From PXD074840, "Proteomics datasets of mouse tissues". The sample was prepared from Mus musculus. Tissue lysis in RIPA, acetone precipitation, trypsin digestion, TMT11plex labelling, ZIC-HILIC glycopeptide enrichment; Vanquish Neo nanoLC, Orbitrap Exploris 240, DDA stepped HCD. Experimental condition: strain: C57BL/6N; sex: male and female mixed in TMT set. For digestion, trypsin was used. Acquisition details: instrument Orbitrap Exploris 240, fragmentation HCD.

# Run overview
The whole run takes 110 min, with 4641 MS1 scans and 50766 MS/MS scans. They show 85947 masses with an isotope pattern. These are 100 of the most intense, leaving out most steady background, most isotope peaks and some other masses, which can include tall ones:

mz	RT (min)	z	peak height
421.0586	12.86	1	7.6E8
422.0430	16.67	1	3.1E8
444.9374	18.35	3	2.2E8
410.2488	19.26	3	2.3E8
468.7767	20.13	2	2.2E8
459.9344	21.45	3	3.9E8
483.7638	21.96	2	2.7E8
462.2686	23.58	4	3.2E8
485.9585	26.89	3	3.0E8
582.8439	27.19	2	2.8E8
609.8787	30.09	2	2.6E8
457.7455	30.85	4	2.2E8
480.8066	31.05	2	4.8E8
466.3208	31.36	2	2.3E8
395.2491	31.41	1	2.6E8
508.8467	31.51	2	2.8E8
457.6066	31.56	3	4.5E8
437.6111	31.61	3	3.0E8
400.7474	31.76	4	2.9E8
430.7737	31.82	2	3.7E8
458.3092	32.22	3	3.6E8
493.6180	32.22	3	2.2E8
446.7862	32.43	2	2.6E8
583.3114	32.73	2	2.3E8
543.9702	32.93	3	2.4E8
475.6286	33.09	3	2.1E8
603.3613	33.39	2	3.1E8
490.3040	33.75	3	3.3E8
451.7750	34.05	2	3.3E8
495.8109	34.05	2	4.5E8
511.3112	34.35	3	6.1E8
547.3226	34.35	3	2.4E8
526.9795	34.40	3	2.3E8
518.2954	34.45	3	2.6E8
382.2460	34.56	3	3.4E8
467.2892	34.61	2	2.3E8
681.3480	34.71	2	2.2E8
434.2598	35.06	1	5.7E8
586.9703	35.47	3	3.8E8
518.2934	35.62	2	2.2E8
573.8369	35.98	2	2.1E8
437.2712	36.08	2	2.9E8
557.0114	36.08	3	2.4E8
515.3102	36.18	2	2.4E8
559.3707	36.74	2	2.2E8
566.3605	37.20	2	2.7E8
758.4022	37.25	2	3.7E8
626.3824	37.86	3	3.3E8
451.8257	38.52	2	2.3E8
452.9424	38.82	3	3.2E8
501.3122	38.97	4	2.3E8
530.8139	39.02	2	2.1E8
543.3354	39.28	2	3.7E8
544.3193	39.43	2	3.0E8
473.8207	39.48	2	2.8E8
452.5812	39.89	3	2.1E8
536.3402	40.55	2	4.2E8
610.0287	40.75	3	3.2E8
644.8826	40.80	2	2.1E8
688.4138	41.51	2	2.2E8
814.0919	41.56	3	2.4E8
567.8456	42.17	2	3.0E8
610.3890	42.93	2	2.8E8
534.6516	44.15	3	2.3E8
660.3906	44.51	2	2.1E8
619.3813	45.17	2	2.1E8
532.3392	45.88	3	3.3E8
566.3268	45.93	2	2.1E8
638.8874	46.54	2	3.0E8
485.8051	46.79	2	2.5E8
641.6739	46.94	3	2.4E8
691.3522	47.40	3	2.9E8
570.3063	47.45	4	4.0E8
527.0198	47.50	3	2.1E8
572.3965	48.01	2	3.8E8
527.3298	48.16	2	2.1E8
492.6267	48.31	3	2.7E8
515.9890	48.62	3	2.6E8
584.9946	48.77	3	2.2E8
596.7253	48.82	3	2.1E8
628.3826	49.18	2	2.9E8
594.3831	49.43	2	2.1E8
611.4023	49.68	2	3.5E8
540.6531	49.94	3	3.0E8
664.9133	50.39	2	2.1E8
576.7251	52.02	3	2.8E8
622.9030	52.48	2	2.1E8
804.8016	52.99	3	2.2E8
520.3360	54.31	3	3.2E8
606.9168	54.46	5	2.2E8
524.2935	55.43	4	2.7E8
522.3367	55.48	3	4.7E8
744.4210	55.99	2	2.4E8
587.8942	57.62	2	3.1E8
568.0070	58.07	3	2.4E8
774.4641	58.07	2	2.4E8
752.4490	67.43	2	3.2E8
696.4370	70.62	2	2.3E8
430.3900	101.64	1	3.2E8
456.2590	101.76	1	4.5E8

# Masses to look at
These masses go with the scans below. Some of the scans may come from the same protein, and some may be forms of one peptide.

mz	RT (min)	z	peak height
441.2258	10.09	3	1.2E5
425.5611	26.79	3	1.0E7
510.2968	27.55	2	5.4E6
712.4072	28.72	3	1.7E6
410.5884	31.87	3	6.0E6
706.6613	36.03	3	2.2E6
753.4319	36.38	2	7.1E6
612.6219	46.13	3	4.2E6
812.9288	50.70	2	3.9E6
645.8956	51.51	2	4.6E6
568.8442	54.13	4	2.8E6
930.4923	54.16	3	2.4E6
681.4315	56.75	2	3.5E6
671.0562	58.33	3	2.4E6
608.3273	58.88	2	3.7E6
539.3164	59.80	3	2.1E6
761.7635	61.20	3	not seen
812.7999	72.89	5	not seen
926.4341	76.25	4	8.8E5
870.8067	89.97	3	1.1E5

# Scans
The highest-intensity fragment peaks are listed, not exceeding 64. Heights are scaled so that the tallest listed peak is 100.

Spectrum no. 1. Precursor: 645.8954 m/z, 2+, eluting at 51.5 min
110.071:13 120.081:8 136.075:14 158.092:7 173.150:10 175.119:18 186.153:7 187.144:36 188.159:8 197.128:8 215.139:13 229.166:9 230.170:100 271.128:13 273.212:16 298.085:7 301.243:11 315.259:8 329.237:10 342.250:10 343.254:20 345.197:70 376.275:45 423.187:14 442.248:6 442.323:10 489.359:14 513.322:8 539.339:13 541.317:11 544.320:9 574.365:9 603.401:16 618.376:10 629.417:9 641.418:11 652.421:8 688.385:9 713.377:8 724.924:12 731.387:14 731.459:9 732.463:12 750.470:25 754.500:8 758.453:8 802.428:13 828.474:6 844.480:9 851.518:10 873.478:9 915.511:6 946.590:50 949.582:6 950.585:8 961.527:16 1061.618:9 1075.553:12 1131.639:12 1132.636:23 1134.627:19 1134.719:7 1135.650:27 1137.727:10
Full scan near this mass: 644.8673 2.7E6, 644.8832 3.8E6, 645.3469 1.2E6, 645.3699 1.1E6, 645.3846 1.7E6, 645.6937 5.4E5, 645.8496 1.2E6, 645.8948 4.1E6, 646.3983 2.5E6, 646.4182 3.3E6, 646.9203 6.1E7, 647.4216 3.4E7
Plausible peptides:
* [TMT6plex]-DPVFNLK[TMT6plex] 0.99
From: Peroxisomal acyl-coenzyme A oxidase 2 (Acox2, Q9QXD1)
Ions assigned:
376.275  y1+
489.359  y2+
603.401  y3+
750.470  y4+
946.590  y6+
345.197  b1+
442.248  b2+
541.317  b3+
688.385  b4+
802.428  b5+
915.511  b6+
732.463  y4-H2O+
513.322  a3+
120.081  immonium F
230.170  intact tag

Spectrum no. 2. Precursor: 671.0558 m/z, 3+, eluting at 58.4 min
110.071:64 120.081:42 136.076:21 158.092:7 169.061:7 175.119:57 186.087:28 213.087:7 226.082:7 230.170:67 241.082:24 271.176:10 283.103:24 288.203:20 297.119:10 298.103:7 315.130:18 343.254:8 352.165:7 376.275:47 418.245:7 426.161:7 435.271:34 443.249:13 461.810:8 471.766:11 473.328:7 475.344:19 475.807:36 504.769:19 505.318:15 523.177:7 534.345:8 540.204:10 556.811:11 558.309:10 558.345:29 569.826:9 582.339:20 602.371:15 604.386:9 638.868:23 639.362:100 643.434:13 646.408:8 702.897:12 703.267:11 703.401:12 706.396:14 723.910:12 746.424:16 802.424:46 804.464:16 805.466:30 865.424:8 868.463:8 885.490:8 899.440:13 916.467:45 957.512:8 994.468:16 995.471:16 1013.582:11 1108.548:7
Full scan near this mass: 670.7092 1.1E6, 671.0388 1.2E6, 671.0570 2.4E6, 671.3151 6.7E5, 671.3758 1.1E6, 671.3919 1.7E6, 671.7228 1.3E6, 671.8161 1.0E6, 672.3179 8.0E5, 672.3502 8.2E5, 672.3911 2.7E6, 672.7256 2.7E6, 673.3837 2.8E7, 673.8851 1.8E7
Plausible peptides:
* [TMT6plex]-LTNILDGGIPNTELRR 0.90
From: Peroxisomal acyl-coenzyme A oxidase 2 (Acox2, Q9QXD1)
Ions assigned:
175.119  y1+
885.490  y7+
443.249  y7++
556.811  y10++
343.254  b1+
558.345  b3+
1013.582  b8+
158.092  y1-NH3+
868.463  y7-NH3+
230.170  intact tag

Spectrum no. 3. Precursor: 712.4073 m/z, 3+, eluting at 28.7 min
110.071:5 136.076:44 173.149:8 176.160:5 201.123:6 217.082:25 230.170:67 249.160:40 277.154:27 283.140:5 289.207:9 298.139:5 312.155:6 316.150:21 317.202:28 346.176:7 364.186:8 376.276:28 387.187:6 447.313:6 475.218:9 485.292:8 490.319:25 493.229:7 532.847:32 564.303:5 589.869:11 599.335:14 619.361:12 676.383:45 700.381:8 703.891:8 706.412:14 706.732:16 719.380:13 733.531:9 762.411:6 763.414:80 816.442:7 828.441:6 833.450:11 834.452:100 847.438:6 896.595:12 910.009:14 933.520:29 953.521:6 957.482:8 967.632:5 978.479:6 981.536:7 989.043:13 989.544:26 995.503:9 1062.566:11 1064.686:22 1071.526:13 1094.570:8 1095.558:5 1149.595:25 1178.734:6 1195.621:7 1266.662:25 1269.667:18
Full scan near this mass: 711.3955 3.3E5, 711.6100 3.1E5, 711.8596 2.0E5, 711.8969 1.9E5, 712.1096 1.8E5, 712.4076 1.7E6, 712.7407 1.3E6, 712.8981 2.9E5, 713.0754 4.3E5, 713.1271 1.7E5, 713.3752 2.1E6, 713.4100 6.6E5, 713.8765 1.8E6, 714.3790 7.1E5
Plausible peptides:
* [TMT6plex]-SPANTQENPAYK[TMT6plex]K[TMT6plex] 0.99
From: Peroxisomal acyl-coenzyme A oxidase 2 (Acox2, Q9QXD1)
Ions assigned:
376.276  y1+
733.531  y2+
896.595  y3+
967.632  y4+
1064.686  y5+
532.847  y5++
1178.734  y6+
589.869  y6++
910.009  y12++
317.202  b1+
485.292  b3+
599.335  b4+
700.381  b5+
828.441  b6+
957.482  b7+
1071.526  b8+
289.207  a1+
706.732  p-NH3+++
283.140  internal PAN
136.076  immonium Y
230.170  intact tag

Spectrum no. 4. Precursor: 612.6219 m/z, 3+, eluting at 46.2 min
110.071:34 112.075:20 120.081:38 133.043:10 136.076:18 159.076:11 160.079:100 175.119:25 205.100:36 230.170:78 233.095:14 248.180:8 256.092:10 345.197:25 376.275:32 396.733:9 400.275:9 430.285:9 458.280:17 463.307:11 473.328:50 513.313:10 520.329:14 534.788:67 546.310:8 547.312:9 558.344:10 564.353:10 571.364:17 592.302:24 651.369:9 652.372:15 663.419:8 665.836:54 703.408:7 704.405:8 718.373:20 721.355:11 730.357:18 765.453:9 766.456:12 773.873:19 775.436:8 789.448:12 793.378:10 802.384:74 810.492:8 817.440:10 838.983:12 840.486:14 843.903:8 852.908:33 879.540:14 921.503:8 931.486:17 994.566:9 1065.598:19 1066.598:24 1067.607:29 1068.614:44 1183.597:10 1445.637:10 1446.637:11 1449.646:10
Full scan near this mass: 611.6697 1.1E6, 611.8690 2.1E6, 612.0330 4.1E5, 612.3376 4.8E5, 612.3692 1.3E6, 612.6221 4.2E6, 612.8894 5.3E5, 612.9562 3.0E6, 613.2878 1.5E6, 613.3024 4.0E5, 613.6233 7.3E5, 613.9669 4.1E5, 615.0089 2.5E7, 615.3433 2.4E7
Plausible peptides: none found

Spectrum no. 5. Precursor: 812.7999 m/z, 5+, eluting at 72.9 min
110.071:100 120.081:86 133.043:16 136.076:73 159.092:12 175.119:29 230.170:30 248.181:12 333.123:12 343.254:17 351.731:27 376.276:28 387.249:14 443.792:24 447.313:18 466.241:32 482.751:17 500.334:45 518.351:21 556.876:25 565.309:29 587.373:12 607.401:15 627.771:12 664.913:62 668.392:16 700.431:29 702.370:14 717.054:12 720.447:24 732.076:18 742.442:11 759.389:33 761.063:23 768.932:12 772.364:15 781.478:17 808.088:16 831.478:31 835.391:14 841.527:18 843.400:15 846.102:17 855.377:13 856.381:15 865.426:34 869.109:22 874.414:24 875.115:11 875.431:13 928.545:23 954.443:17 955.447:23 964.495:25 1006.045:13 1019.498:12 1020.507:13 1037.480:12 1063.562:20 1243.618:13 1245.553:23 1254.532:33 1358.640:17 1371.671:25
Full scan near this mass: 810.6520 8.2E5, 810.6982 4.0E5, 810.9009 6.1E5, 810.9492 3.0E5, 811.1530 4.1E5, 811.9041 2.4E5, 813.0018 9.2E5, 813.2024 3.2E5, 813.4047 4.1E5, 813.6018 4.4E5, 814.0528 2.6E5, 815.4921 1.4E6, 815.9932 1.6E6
Plausible peptides:
* [TMT6plex]-K[TMT6plex]DAILLTDAFDFSDHC[Carbamidomethyl]LNSALGC[Carbamidomethyl]YDGHVYQR 0.99
From: Peroxisomal acyl-coenzyme A oxidase 2 (Acox2, Q9QXD1)
Ions assigned:
175.119  y1+
466.241  y3+
565.309  y4+
702.370  y5+
759.389  y6+
874.414  y7+
1037.480  y8+
1254.532  y10+
627.771  y10++
351.731  b2++
387.249  b3++
443.792  b4++
500.334  b5++
556.876  b6++
607.401  b7++
664.913  b8++
700.431  b9++
831.478  b11++
1006.045  b14++
110.071  immonium H
120.081  immonium F
133.043  immonium C(cam)
136.076  immonium Y
230.170  intact tag

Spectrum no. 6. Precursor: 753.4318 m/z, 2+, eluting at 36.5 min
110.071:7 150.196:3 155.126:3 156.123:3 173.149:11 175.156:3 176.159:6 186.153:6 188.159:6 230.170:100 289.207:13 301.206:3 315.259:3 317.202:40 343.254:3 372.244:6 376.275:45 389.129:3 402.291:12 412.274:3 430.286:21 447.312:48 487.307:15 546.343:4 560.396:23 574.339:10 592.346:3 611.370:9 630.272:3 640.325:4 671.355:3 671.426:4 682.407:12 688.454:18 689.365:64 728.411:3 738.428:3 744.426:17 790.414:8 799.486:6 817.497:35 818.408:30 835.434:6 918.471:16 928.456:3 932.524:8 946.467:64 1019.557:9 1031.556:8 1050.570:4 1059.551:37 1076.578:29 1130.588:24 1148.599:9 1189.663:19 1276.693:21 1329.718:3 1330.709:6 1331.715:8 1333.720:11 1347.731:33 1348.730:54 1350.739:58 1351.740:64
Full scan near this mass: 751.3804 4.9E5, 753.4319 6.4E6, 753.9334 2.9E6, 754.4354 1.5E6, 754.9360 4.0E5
Plausible peptides:
* [TMT6plex]-SLGSDEQIAK[TMT6plex] 0.99
From: Peroxisomal acyl-coenzyme A oxidase 2 (Acox2, Q9QXD1)
Ions assigned:
376.275  y1+
447.312  y2+
560.396  y3+
688.454  y4+
817.497  y5+
932.524  y6+
1019.557  y7+
1076.578  y8+
1189.663  y9+
317.202  b1+
430.286  b2+
487.307  b3+
574.339  b4+
689.365  b5+
818.408  b6+
946.467  b7+
1059.551  b8+
1130.588  b9+
671.426  y4-NH3+
799.486  y5-H2O+
412.274  b2-H2O+
671.355  b5-H2O+
928.456  b7-H2O+
289.207  a1+
402.291  a2+
546.343  a4+
790.414  a6+
918.471  a7+
1031.556  a8+
744.426  p-H2O++
389.129  internal GSDE
230.170  intact tag

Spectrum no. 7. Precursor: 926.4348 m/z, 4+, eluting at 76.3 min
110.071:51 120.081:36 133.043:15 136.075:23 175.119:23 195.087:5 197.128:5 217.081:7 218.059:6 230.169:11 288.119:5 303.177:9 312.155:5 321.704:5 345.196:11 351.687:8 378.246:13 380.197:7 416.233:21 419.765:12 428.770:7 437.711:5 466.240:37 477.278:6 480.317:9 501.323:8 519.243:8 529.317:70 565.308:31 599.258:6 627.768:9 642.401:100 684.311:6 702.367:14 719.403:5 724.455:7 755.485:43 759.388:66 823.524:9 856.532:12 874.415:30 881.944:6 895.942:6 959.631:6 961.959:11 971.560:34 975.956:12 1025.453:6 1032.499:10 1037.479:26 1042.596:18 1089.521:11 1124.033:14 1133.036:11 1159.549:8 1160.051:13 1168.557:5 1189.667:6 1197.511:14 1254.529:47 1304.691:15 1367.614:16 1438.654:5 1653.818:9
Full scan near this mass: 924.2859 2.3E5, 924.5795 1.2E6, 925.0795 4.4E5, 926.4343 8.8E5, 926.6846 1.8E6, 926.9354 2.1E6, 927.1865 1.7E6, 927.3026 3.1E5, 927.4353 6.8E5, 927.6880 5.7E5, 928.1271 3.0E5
Against scan 5, the neutral mass is about 357.25 Da lighter. Shared peaks include that scan's y3+, y4+, y5+, y6+, y7+, y8+, y10+ and y10++.
Plausible peptides:
* [TMT6plex]-DAILLTDAFDFSDHC[Carbamidomethyl]LNSALGC[Carbamidomethyl]YDGHVYQR 0.99
From: Peroxisomal acyl-coenzyme A oxidase 2 (Acox2, Q9QXD1)
Ions assigned:
175.119  y1+
303.177  y2+
466.240  y3+
565.308  y4+
702.367  y5+
351.687  y5++
759.388  y6+
380.197  y6++
874.415  y7+
437.711  y7++
1037.479  y8+
519.243  y8++
1197.511  y9+
599.258  y9++
1254.529  y10+
627.768  y10++
1367.614  y11+
684.311  y11++
1438.654  y12+
1025.453  y17++
345.196  b1+
416.233  b2+
529.317  b3+
642.401  b4+
755.485  b5+
856.532  b6+
971.560  b7+
1042.596  b8+
1189.667  b9+
1304.691  b10+
1653.818  b13+
895.942  b14++
975.956  b15++
1032.499  b16++
1089.521  b17++
1133.036  b18++
1168.557  b19++
1124.033  b18-H2O++
1159.549  b19-H2O++
1160.051  b19-NH3++
501.323  a3+
195.087  internal GH
217.081  internal TD
218.059  internal GC[Carbamidomethyl]
288.119  internal TDA
110.071  immonium H
120.081  immonium F
133.043  immonium C(cam)
136.075  immonium Y
230.169  intact tag

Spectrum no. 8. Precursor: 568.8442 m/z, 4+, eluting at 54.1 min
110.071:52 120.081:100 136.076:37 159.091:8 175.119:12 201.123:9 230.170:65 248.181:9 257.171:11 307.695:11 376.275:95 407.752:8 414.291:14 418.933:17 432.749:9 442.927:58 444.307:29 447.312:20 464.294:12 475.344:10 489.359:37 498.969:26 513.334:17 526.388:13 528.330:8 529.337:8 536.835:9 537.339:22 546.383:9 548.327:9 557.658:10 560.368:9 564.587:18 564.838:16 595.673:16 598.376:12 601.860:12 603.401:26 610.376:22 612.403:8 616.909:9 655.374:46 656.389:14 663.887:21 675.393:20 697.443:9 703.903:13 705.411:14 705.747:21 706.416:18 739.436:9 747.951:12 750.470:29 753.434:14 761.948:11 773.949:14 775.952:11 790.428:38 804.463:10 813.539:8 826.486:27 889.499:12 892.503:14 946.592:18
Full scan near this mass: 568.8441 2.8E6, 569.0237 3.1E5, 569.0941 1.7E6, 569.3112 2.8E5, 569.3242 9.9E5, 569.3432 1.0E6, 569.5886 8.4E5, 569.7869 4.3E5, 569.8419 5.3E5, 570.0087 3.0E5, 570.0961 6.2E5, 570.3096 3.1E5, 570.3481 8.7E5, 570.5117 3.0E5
Against scan 1, the neutral mass is about 981.57 Da heavier. Recurring here: scan 1's y1+, y2+, y3+, y4+ and y6+.
Plausible peptides:
* [TMT6plex]-RVESLIQRDPVFNLK[TMT6plex] 0.99
From: Peroxisomal acyl-coenzyme A oxidase 2 (Acox2, Q9QXD1)
Ions assigned:
376.275  y1+
489.359  y2+
603.401  y3+
750.470  y4+
946.592  y6+
307.695  b3++
407.752  b5++
464.294  b6++
663.887  b9++
442.927  b9+++
761.948  b11++
892.503  b13++
655.374  b9-NH3++
703.903  b10-NH3++
753.434  b11-NH3++
564.587  p-NH3++++
201.123  internal SL
120.081  immonium F
230.170  intact tag
564.838  p-NH3++++ iso1

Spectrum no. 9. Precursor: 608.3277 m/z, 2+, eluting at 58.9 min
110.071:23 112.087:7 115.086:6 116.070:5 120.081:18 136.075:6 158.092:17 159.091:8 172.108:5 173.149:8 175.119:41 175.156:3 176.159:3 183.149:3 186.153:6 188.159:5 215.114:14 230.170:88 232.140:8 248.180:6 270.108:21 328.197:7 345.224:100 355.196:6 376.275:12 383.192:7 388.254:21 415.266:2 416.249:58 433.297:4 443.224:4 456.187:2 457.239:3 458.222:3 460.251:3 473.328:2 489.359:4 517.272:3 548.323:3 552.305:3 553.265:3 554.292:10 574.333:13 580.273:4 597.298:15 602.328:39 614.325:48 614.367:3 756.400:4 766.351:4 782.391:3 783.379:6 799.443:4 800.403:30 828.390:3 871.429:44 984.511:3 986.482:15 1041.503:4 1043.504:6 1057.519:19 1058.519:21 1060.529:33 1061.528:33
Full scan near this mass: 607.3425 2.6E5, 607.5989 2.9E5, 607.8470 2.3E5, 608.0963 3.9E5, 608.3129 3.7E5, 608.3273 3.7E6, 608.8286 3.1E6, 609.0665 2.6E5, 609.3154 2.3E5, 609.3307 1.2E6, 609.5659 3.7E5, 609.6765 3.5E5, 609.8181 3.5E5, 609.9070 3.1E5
Plausible peptides:
* [TMT6plex]-WWPGDLGR 0.99
From: Peroxisomal acyl-coenzyme A oxidase 2 (Acox2, Q9QXD1)
Ions assigned:
175.119  y1+
232.140  y2+
345.224  y3+
460.251  y4+
517.272  y5+
614.325  y6+
800.403  y7+
416.249  b1+
602.328  b2+
756.400  b4+
871.429  b5+
984.511  b6+
158.092  y1-NH3+
215.114  y2-NH3+
328.197  y3-NH3+
443.224  y4-NH3+
597.298  y6-NH3+
782.391  y7-H2O+
783.379  y7-NH3+
388.254  a1+
574.333  a2+
270.108  internal PGD
383.192  internal PGDL
456.187  internal WPGD
112.087  immonium R-NH3
159.091  immonium W
230.170  intact tag

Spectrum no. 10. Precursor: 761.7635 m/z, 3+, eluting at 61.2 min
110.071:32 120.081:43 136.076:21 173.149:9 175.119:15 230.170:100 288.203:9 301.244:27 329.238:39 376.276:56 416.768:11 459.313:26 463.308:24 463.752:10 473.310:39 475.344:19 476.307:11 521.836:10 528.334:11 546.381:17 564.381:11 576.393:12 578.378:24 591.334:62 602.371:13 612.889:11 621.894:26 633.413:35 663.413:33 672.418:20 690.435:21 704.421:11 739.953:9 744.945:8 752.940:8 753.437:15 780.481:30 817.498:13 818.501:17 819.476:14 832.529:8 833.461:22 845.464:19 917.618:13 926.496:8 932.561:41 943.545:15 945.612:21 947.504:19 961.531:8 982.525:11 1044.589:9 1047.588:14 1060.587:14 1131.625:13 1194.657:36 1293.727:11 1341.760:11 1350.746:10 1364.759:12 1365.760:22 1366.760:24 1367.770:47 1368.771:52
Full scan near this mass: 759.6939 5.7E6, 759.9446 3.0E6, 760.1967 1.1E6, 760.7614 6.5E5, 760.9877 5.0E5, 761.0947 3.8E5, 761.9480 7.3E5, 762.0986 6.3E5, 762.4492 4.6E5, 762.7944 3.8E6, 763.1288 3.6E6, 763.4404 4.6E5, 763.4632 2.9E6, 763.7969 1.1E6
Plausible peptides:
* [TMT6plex]-VLAGYNNLNLHGIAMNAIR 0.40
From: Peroxisomal acyl-coenzyme A oxidase 2 (Acox2, Q9QXD1), if the peptide is right
Ions assigned:
175.119  y1+
288.203  y2+
845.464  y8+
982.525  y9+
329.238  b1+
961.531  b7+
301.244  a1+
110.071  immonium H
136.076  immonium Y
230.170  intact tag

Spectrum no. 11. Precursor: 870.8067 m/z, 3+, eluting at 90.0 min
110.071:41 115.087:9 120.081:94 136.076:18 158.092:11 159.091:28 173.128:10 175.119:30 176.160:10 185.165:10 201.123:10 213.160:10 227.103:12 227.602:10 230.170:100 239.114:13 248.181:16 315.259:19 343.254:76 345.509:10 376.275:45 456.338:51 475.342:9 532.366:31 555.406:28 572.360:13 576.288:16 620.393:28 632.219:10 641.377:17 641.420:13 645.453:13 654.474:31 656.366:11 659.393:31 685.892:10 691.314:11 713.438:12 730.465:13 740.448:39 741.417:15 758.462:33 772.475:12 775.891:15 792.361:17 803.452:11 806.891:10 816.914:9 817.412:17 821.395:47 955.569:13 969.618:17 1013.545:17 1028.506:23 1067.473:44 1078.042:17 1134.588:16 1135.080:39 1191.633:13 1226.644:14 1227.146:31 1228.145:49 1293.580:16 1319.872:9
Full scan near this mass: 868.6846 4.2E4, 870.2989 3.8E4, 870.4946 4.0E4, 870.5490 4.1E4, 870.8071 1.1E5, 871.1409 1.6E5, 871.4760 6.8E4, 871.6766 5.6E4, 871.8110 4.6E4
Plausible peptides:
* [TMT6plex]-LIVVLSDAFLSRPWC[Carbamidomethyl]SQSFR 0.90
From: Single Ig IL-1-related receptor (Sigirr, Q9JLZ8)
Ions assigned:
175.119  y1+
1067.473  y8+
821.395  y13++
1028.506  y17++
1078.042  y18++
1134.588  y19++
343.254  b1+
456.338  b2+
555.406  b3+
654.474  b4+
969.618  b7+
772.475  b12++
158.092  y1-NH3+
1293.580  y10-NH3+
315.259  a1+
120.081  immonium F
159.091  immonium W
230.170  intact tag
1135.080  y19++ iso1

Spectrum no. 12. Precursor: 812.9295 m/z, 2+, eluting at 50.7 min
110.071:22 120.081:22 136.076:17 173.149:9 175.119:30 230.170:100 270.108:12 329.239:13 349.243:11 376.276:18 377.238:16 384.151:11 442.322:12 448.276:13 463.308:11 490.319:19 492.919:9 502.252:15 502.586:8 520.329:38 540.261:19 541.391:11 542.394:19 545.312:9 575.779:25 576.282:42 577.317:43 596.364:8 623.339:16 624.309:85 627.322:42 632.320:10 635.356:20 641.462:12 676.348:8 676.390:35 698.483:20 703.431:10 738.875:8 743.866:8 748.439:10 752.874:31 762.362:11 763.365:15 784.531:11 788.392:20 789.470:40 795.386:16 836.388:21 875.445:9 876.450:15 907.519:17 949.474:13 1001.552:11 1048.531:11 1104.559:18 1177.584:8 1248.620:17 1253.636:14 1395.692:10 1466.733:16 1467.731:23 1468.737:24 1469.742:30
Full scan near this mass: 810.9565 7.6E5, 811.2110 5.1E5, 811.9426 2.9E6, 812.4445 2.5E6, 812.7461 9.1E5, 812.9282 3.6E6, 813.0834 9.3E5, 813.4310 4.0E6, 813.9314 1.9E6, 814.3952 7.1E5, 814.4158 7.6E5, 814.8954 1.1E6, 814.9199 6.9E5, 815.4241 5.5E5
Plausible peptides:
* [TMT6plex]-FAEVLPDGTYQR 0.99
From: Peroxisomal acyl-coenzyme A oxidase 2 (Acox2, Q9QXD1)
Ions assigned:
175.119  y1+
624.309  y5+
836.388  y7+
949.474  y8+
1048.531  y9+
1177.584  y10+
1248.620  y11+
377.238  b1+
448.276  b2+
577.317  b3+
676.390  b4+
789.470  b5+
1001.552  b7+
349.243  a1+
270.108  internal PDG
120.081  immonium F
136.076  immonium Y
230.170  intact tag

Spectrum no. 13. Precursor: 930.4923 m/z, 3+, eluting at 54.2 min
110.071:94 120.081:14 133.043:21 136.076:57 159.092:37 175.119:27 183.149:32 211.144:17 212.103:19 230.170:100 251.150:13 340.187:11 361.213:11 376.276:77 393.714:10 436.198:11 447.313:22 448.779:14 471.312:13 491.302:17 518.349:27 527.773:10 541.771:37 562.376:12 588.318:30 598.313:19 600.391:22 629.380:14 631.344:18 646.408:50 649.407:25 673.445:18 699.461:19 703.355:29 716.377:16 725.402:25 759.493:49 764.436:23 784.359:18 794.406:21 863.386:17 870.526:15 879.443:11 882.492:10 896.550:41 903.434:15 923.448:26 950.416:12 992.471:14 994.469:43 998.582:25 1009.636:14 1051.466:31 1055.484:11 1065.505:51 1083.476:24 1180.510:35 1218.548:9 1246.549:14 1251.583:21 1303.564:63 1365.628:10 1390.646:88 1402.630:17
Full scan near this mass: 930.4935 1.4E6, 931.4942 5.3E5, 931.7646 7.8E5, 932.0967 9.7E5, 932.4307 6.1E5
Plausible peptides:
* [TMT6plex]-SGVDQYDAWNQTSVIHLQAAK[TMT6plex] 0.99
From: Peroxisomal acyl-coenzyme A oxidase 2 (Acox2, Q9QXD1)
Ions assigned:
376.276  y1+
447.313  y2+
518.349  y3+
646.408  y4+
759.493  y5+
896.550  y6+
448.779  y6++
1009.636  y7+
588.318  b4+
716.377  b5+
879.443  b6+
994.469  b7+
1065.505  b8+
1251.583  b9+
1365.628  b10+
629.380  y4-NH3+
110.071  immonium H
136.076  immonium Y
159.092  immonium W
230.170  intact tag

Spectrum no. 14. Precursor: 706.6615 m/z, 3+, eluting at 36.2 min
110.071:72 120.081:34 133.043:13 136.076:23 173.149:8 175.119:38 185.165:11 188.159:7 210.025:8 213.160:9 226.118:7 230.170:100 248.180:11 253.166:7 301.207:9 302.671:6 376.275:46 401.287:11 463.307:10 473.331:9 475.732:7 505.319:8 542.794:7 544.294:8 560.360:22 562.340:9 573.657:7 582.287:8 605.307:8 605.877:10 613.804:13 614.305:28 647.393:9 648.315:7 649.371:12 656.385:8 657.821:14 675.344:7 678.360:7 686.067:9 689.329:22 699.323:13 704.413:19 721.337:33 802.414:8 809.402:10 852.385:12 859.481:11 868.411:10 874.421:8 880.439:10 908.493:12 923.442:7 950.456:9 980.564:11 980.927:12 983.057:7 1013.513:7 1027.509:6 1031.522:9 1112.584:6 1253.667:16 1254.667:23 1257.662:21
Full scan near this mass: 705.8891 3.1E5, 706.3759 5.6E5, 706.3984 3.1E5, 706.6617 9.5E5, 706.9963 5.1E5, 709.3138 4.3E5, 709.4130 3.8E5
Plausible peptides:
* [TMT6plex]-AMSSDFC[Carbamidomethyl]AQGTEIC[Carbamidomethyl]RR 0.90
From: Peroxisomal acyl-coenzyme A oxidase 2 (Acox2, Q9QXD1)
Ions assigned:
175.119  y1+
302.671  y4++
699.323  y11++
301.207  b1+
721.337  b5+
868.411  b6+
874.421  y7-NH3+
120.081  immonium F
133.043  immonium C(cam)
230.170  intact tag

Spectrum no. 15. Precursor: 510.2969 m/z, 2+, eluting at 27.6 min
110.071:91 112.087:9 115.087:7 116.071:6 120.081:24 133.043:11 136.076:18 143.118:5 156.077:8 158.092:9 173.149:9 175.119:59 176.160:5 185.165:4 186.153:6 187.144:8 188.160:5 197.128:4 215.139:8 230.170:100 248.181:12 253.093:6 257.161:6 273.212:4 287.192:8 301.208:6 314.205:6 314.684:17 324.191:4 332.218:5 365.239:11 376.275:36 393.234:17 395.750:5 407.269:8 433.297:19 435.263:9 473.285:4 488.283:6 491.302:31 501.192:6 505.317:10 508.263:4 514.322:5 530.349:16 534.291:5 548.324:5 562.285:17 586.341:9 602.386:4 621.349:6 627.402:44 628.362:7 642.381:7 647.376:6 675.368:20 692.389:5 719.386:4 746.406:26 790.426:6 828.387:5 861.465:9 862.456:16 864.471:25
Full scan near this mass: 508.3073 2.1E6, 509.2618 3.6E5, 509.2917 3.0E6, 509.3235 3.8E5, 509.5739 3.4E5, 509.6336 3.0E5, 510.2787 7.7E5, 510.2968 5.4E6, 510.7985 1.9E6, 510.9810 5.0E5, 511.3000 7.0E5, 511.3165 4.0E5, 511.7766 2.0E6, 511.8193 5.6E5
Plausible peptides:
* [TMT6plex]-AC[Carbamidomethyl]TIAVR 0.98
From: Peroxisomal acyl-coenzyme A oxidase 2 (Acox2, Q9QXD1)
Ions assigned:
175.119  y1+
719.386  y6+
301.208  b1+
562.285  b3+
675.368  b4+
746.406  b5+
158.092  y1-NH3+
257.161  y2-NH3+
273.212  a1+
534.291  a3+
647.376  a4+
112.087  immonium R-NH3
133.043  immonium C(cam)
230.170  intact tag

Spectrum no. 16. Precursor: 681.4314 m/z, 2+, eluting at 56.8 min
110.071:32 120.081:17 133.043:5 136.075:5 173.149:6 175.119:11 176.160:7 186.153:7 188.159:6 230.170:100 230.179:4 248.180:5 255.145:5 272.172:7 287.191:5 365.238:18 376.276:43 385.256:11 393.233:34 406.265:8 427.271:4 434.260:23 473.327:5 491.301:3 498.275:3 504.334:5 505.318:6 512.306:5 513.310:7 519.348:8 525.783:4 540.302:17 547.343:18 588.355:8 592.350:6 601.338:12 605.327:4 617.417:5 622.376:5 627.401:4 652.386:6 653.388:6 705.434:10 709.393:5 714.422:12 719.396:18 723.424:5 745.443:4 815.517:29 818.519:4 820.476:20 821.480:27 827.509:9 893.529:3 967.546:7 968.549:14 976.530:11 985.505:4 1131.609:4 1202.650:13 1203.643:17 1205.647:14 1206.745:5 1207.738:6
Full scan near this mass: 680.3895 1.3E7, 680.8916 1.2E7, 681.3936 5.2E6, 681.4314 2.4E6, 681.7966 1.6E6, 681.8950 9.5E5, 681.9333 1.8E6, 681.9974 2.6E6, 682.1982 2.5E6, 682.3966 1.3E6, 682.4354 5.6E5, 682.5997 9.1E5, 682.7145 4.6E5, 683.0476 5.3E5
Plausible peptides:
* [TMT6plex]-GFLPTLQK[TMT6plex] 0.99
From: Peroxisomal acyl-coenzyme A oxidase 2 (Acox2, Q9QXD1)
Ions assigned:
376.276  y1+
504.334  y2+
617.417  y3+
815.517  y5+
287.191  b1+
434.260  b2+
547.343  b3+
745.443  b5+
406.265  a2+
519.348  a3+
120.081  immonium F
230.170  intact tag
Apparently also in the isolation window: [TMT6plex]-YFPAFEK[TMT6plex]/2 at m/z 680.39, with y2+ 505.318, b2+ 540.302, y3+ 652.386, y4+ 723.424, y5+ 820.476, y6+ 967.546

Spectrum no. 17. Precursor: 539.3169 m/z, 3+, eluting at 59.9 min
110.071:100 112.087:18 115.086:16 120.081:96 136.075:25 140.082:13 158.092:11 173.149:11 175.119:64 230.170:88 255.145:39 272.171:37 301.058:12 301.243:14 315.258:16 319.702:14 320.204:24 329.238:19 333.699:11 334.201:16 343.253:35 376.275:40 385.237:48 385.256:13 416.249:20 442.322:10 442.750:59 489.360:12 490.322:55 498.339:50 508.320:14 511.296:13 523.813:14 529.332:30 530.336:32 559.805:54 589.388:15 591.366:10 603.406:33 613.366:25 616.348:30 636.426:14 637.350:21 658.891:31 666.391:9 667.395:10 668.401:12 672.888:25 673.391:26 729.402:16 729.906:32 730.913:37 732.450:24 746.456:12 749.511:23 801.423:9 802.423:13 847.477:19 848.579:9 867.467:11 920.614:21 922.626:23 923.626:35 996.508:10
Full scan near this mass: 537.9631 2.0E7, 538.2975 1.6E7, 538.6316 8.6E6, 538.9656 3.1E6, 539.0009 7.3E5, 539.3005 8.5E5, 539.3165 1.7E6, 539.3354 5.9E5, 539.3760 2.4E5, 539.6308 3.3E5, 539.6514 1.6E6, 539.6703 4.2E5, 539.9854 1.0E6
Plausible peptides:
* [TMT6plex]-LFLEDRDLLPR 0.99
From: Single Ig IL-1-related receptor (Sigirr, Q9JLZ8)
Ions assigned:
175.119  y1+
272.171  y2+
385.256  y3+
498.339  y4+
613.366  y5+
385.237  y6++
442.750  y7++
637.350  y10++
343.253  b1+
490.322  b2+
603.406  b3+
732.450  b4+
847.477  b5+
559.805  b7++
616.348  b8++
672.888  b9++
158.092  y1-NH3+
255.145  y2-NH3+
867.467  y7-NH3+
996.508  y8-NH3+
315.258  a1+
112.087  immonium R-NH3
120.081  immonium F
230.170  intact tag
673.391  b9++ iso1

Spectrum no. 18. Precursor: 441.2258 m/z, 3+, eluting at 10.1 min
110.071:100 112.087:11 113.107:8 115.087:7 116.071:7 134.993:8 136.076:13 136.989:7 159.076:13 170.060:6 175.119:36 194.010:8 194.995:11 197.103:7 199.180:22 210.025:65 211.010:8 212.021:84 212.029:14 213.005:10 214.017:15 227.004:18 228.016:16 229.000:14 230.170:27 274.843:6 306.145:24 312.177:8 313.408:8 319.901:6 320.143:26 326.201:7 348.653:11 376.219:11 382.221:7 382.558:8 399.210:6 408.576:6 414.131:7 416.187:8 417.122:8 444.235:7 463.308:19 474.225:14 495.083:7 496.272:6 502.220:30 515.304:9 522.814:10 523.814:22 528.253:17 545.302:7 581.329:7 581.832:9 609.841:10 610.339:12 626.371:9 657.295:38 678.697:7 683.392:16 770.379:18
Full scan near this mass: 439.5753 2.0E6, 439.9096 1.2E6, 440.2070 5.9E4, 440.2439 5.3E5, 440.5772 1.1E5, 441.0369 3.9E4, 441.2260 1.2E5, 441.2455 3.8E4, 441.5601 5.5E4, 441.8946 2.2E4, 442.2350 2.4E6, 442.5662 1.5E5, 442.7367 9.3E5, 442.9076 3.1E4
Plausible peptides:
* RAC[Carbamidomethyl]GGHGYSK[TMT6plex] 0.55
From: Peroxisomal acyl-coenzyme A oxidase 2 (Acox2, Q9QXD1), if the peptide is right
Ions assigned:
463.308  y2+
626.371  y3+
683.392  y4+
502.220  b5+
320.143  b6++
348.653  b7++
474.225  a5+
110.071  immonium H
112.087  immonium R-NH3
136.076  immonium Y
230.170  intact tag

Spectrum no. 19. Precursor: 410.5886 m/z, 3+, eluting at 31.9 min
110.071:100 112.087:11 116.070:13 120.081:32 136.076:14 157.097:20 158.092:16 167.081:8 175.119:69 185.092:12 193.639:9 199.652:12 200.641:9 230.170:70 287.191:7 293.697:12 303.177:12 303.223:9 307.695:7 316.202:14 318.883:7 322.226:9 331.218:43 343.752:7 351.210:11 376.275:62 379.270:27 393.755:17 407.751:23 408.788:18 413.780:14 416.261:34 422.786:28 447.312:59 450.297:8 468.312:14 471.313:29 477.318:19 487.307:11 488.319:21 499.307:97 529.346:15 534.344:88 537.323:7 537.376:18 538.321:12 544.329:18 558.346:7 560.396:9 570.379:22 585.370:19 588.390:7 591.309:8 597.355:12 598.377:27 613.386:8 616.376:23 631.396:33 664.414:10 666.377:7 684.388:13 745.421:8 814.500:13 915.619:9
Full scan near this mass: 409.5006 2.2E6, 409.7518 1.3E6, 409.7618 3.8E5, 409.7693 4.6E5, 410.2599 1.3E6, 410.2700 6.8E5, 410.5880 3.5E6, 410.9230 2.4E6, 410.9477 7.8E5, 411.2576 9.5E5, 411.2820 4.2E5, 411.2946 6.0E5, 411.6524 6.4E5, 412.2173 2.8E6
Plausible peptides:
* [TMT6plex]-RVESLIQR 0.99
From: Peroxisomal acyl-coenzyme A oxidase 2 (Acox2, Q9QXD1)
Ions assigned:
175.119  y1+
303.177  y2+
416.261  y3+
529.346  y4+
616.376  y5+
745.421  y6+
193.639  b1++
307.695  b3++
351.210  b4++
814.500  b5+
407.751  b5++
158.092  y1-NH3+
468.312  b2-NH3+
597.355  b3-NH3+
684.388  b4-NH3+
112.087  immonium R-NH3
230.170  intact tag

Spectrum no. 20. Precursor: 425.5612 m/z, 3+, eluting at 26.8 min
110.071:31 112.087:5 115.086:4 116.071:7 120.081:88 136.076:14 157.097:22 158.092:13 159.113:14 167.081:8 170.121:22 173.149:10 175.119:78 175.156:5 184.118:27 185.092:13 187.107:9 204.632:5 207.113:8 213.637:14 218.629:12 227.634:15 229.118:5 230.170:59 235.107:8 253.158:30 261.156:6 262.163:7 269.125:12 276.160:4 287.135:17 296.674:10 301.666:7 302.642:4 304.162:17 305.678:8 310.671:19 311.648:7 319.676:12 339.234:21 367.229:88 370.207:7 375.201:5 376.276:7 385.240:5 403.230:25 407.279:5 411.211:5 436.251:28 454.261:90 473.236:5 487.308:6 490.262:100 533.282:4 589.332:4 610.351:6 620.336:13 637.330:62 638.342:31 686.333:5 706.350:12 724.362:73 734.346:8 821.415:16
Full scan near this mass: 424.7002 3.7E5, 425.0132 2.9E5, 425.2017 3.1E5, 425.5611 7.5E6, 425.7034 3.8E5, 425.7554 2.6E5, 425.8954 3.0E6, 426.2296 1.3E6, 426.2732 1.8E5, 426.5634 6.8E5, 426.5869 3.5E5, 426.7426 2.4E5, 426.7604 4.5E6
Plausible peptides:
* [TMT6plex]-HSPSFSVER 0.99
From: Peroxisomal acyl-coenzyme A oxidase 2 (Acox2, Q9QXD1)
Ions assigned:
175.119  y1+
304.162  y2+
403.230  y3+
490.262  y4+
637.330  y5+
724.362  y6+
821.415  y7+
411.211  y7++
367.229  b1+
184.118  b1++
454.261  b2+
227.634  b2++
276.160  b3++
638.342  b4+
319.676  b4++
158.092  y1-NH3+
287.135  y2-NH3+
473.236  y4-NH3+
706.350  y6-H2O+
436.251  b2-H2O+
218.629  b2-H2O++
620.336  b4-H2O+
310.671  b4-H2O++
339.234  a1+
610.351  a4+
157.097  internal SP-CO
159.113  internal SV-CO
167.081  internal SP-H2O
185.092  internal SP
187.107  internal SV
207.113  internal SF-CO
229.118  internal VE
235.107  internal SF
110.071  immonium H
112.087  immonium R-NH3
120.081  immonium F
230.170  intact tag

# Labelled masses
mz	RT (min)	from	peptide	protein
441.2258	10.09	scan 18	RAC[Carbamidomethyl]GGHGYSK[TMT6plex] (uncertain)	Acox2, if the peptide is right
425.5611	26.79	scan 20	[TMT6plex]-HSPSFSVER	Acox2
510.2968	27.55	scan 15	[TMT6plex]-AC[Carbamidomethyl]TIAVR	Acox2
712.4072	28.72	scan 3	[TMT6plex]-SPANTQENPAYK[TMT6plex]K[TMT6plex]	Acox2
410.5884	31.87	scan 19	[TMT6plex]-RVESLIQR	Acox2
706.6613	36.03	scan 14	[TMT6plex]-AMSSDFC[Carbamidomethyl]AQGTEIC[Carbamidomethyl]RR	Acox2
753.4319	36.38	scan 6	[TMT6plex]-SLGSDEQIAK[TMT6plex]	Acox2
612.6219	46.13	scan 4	unlabelled	-
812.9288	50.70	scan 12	[TMT6plex]-FAEVLPDGTYQR	Acox2
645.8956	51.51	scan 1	[TMT6plex]-DPVFNLK[TMT6plex]	Acox2
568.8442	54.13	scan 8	[TMT6plex]-RVESLIQRDPVFNLK[TMT6plex]	Acox2
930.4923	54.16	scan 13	[TMT6plex]-SGVDQYDAWNQTSVIHLQAAK[TMT6plex]	Acox2
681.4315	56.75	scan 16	[TMT6plex]-GFLPTLQK[TMT6plex]	Acox2
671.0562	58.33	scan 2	[TMT6plex]-LTNILDGGIPNTELRR	Acox2
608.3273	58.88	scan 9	[TMT6plex]-WWPGDLGR	Acox2
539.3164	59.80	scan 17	[TMT6plex]-LFLEDRDLLPR	Sigirr
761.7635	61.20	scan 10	[TMT6plex]-VLAGYNNLNLHGIAMNAIR (only a guess)	Acox2, if the peptide is right
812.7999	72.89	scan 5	[TMT6plex]-K[TMT6plex]DAILLTDAFDFSDHC[Carbamidomethyl]LNSALGC[Carbamidomethyl]YDGHVYQR	Acox2
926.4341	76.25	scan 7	[TMT6plex]-DAILLTDAFDFSDHC[Carbamidomethyl]LNSALGC[Carbamidomethyl]YDGHVYQR	Acox2
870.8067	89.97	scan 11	[TMT6plex]-LIVVLSDAFLSRPWC[Carbamidomethyl]SQSFR	Sigirr

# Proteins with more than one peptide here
- Scans 1, 2, 3, 5, 6, 7, 8, 9, 12, 13, 14, 15, 16, 19 and 20: 15 peptides of Peroxisomal acyl-coenzyme A oxidase 2 (Acox2, Q9QXD1). These scans cover residues 27-66, 128-137, 190-197, 271-282, 304-318, 395-410, 524-544, 618-648 and 656-668 of its 681 residues. Scans 10 and 18 may belong here too.
- Scans 11 and 17: 2 peptides of Single Ig IL-1-related receptor (Sigirr, Q9JLZ8). These scans cover residues 196-206 and 223-242 of its 409 residues.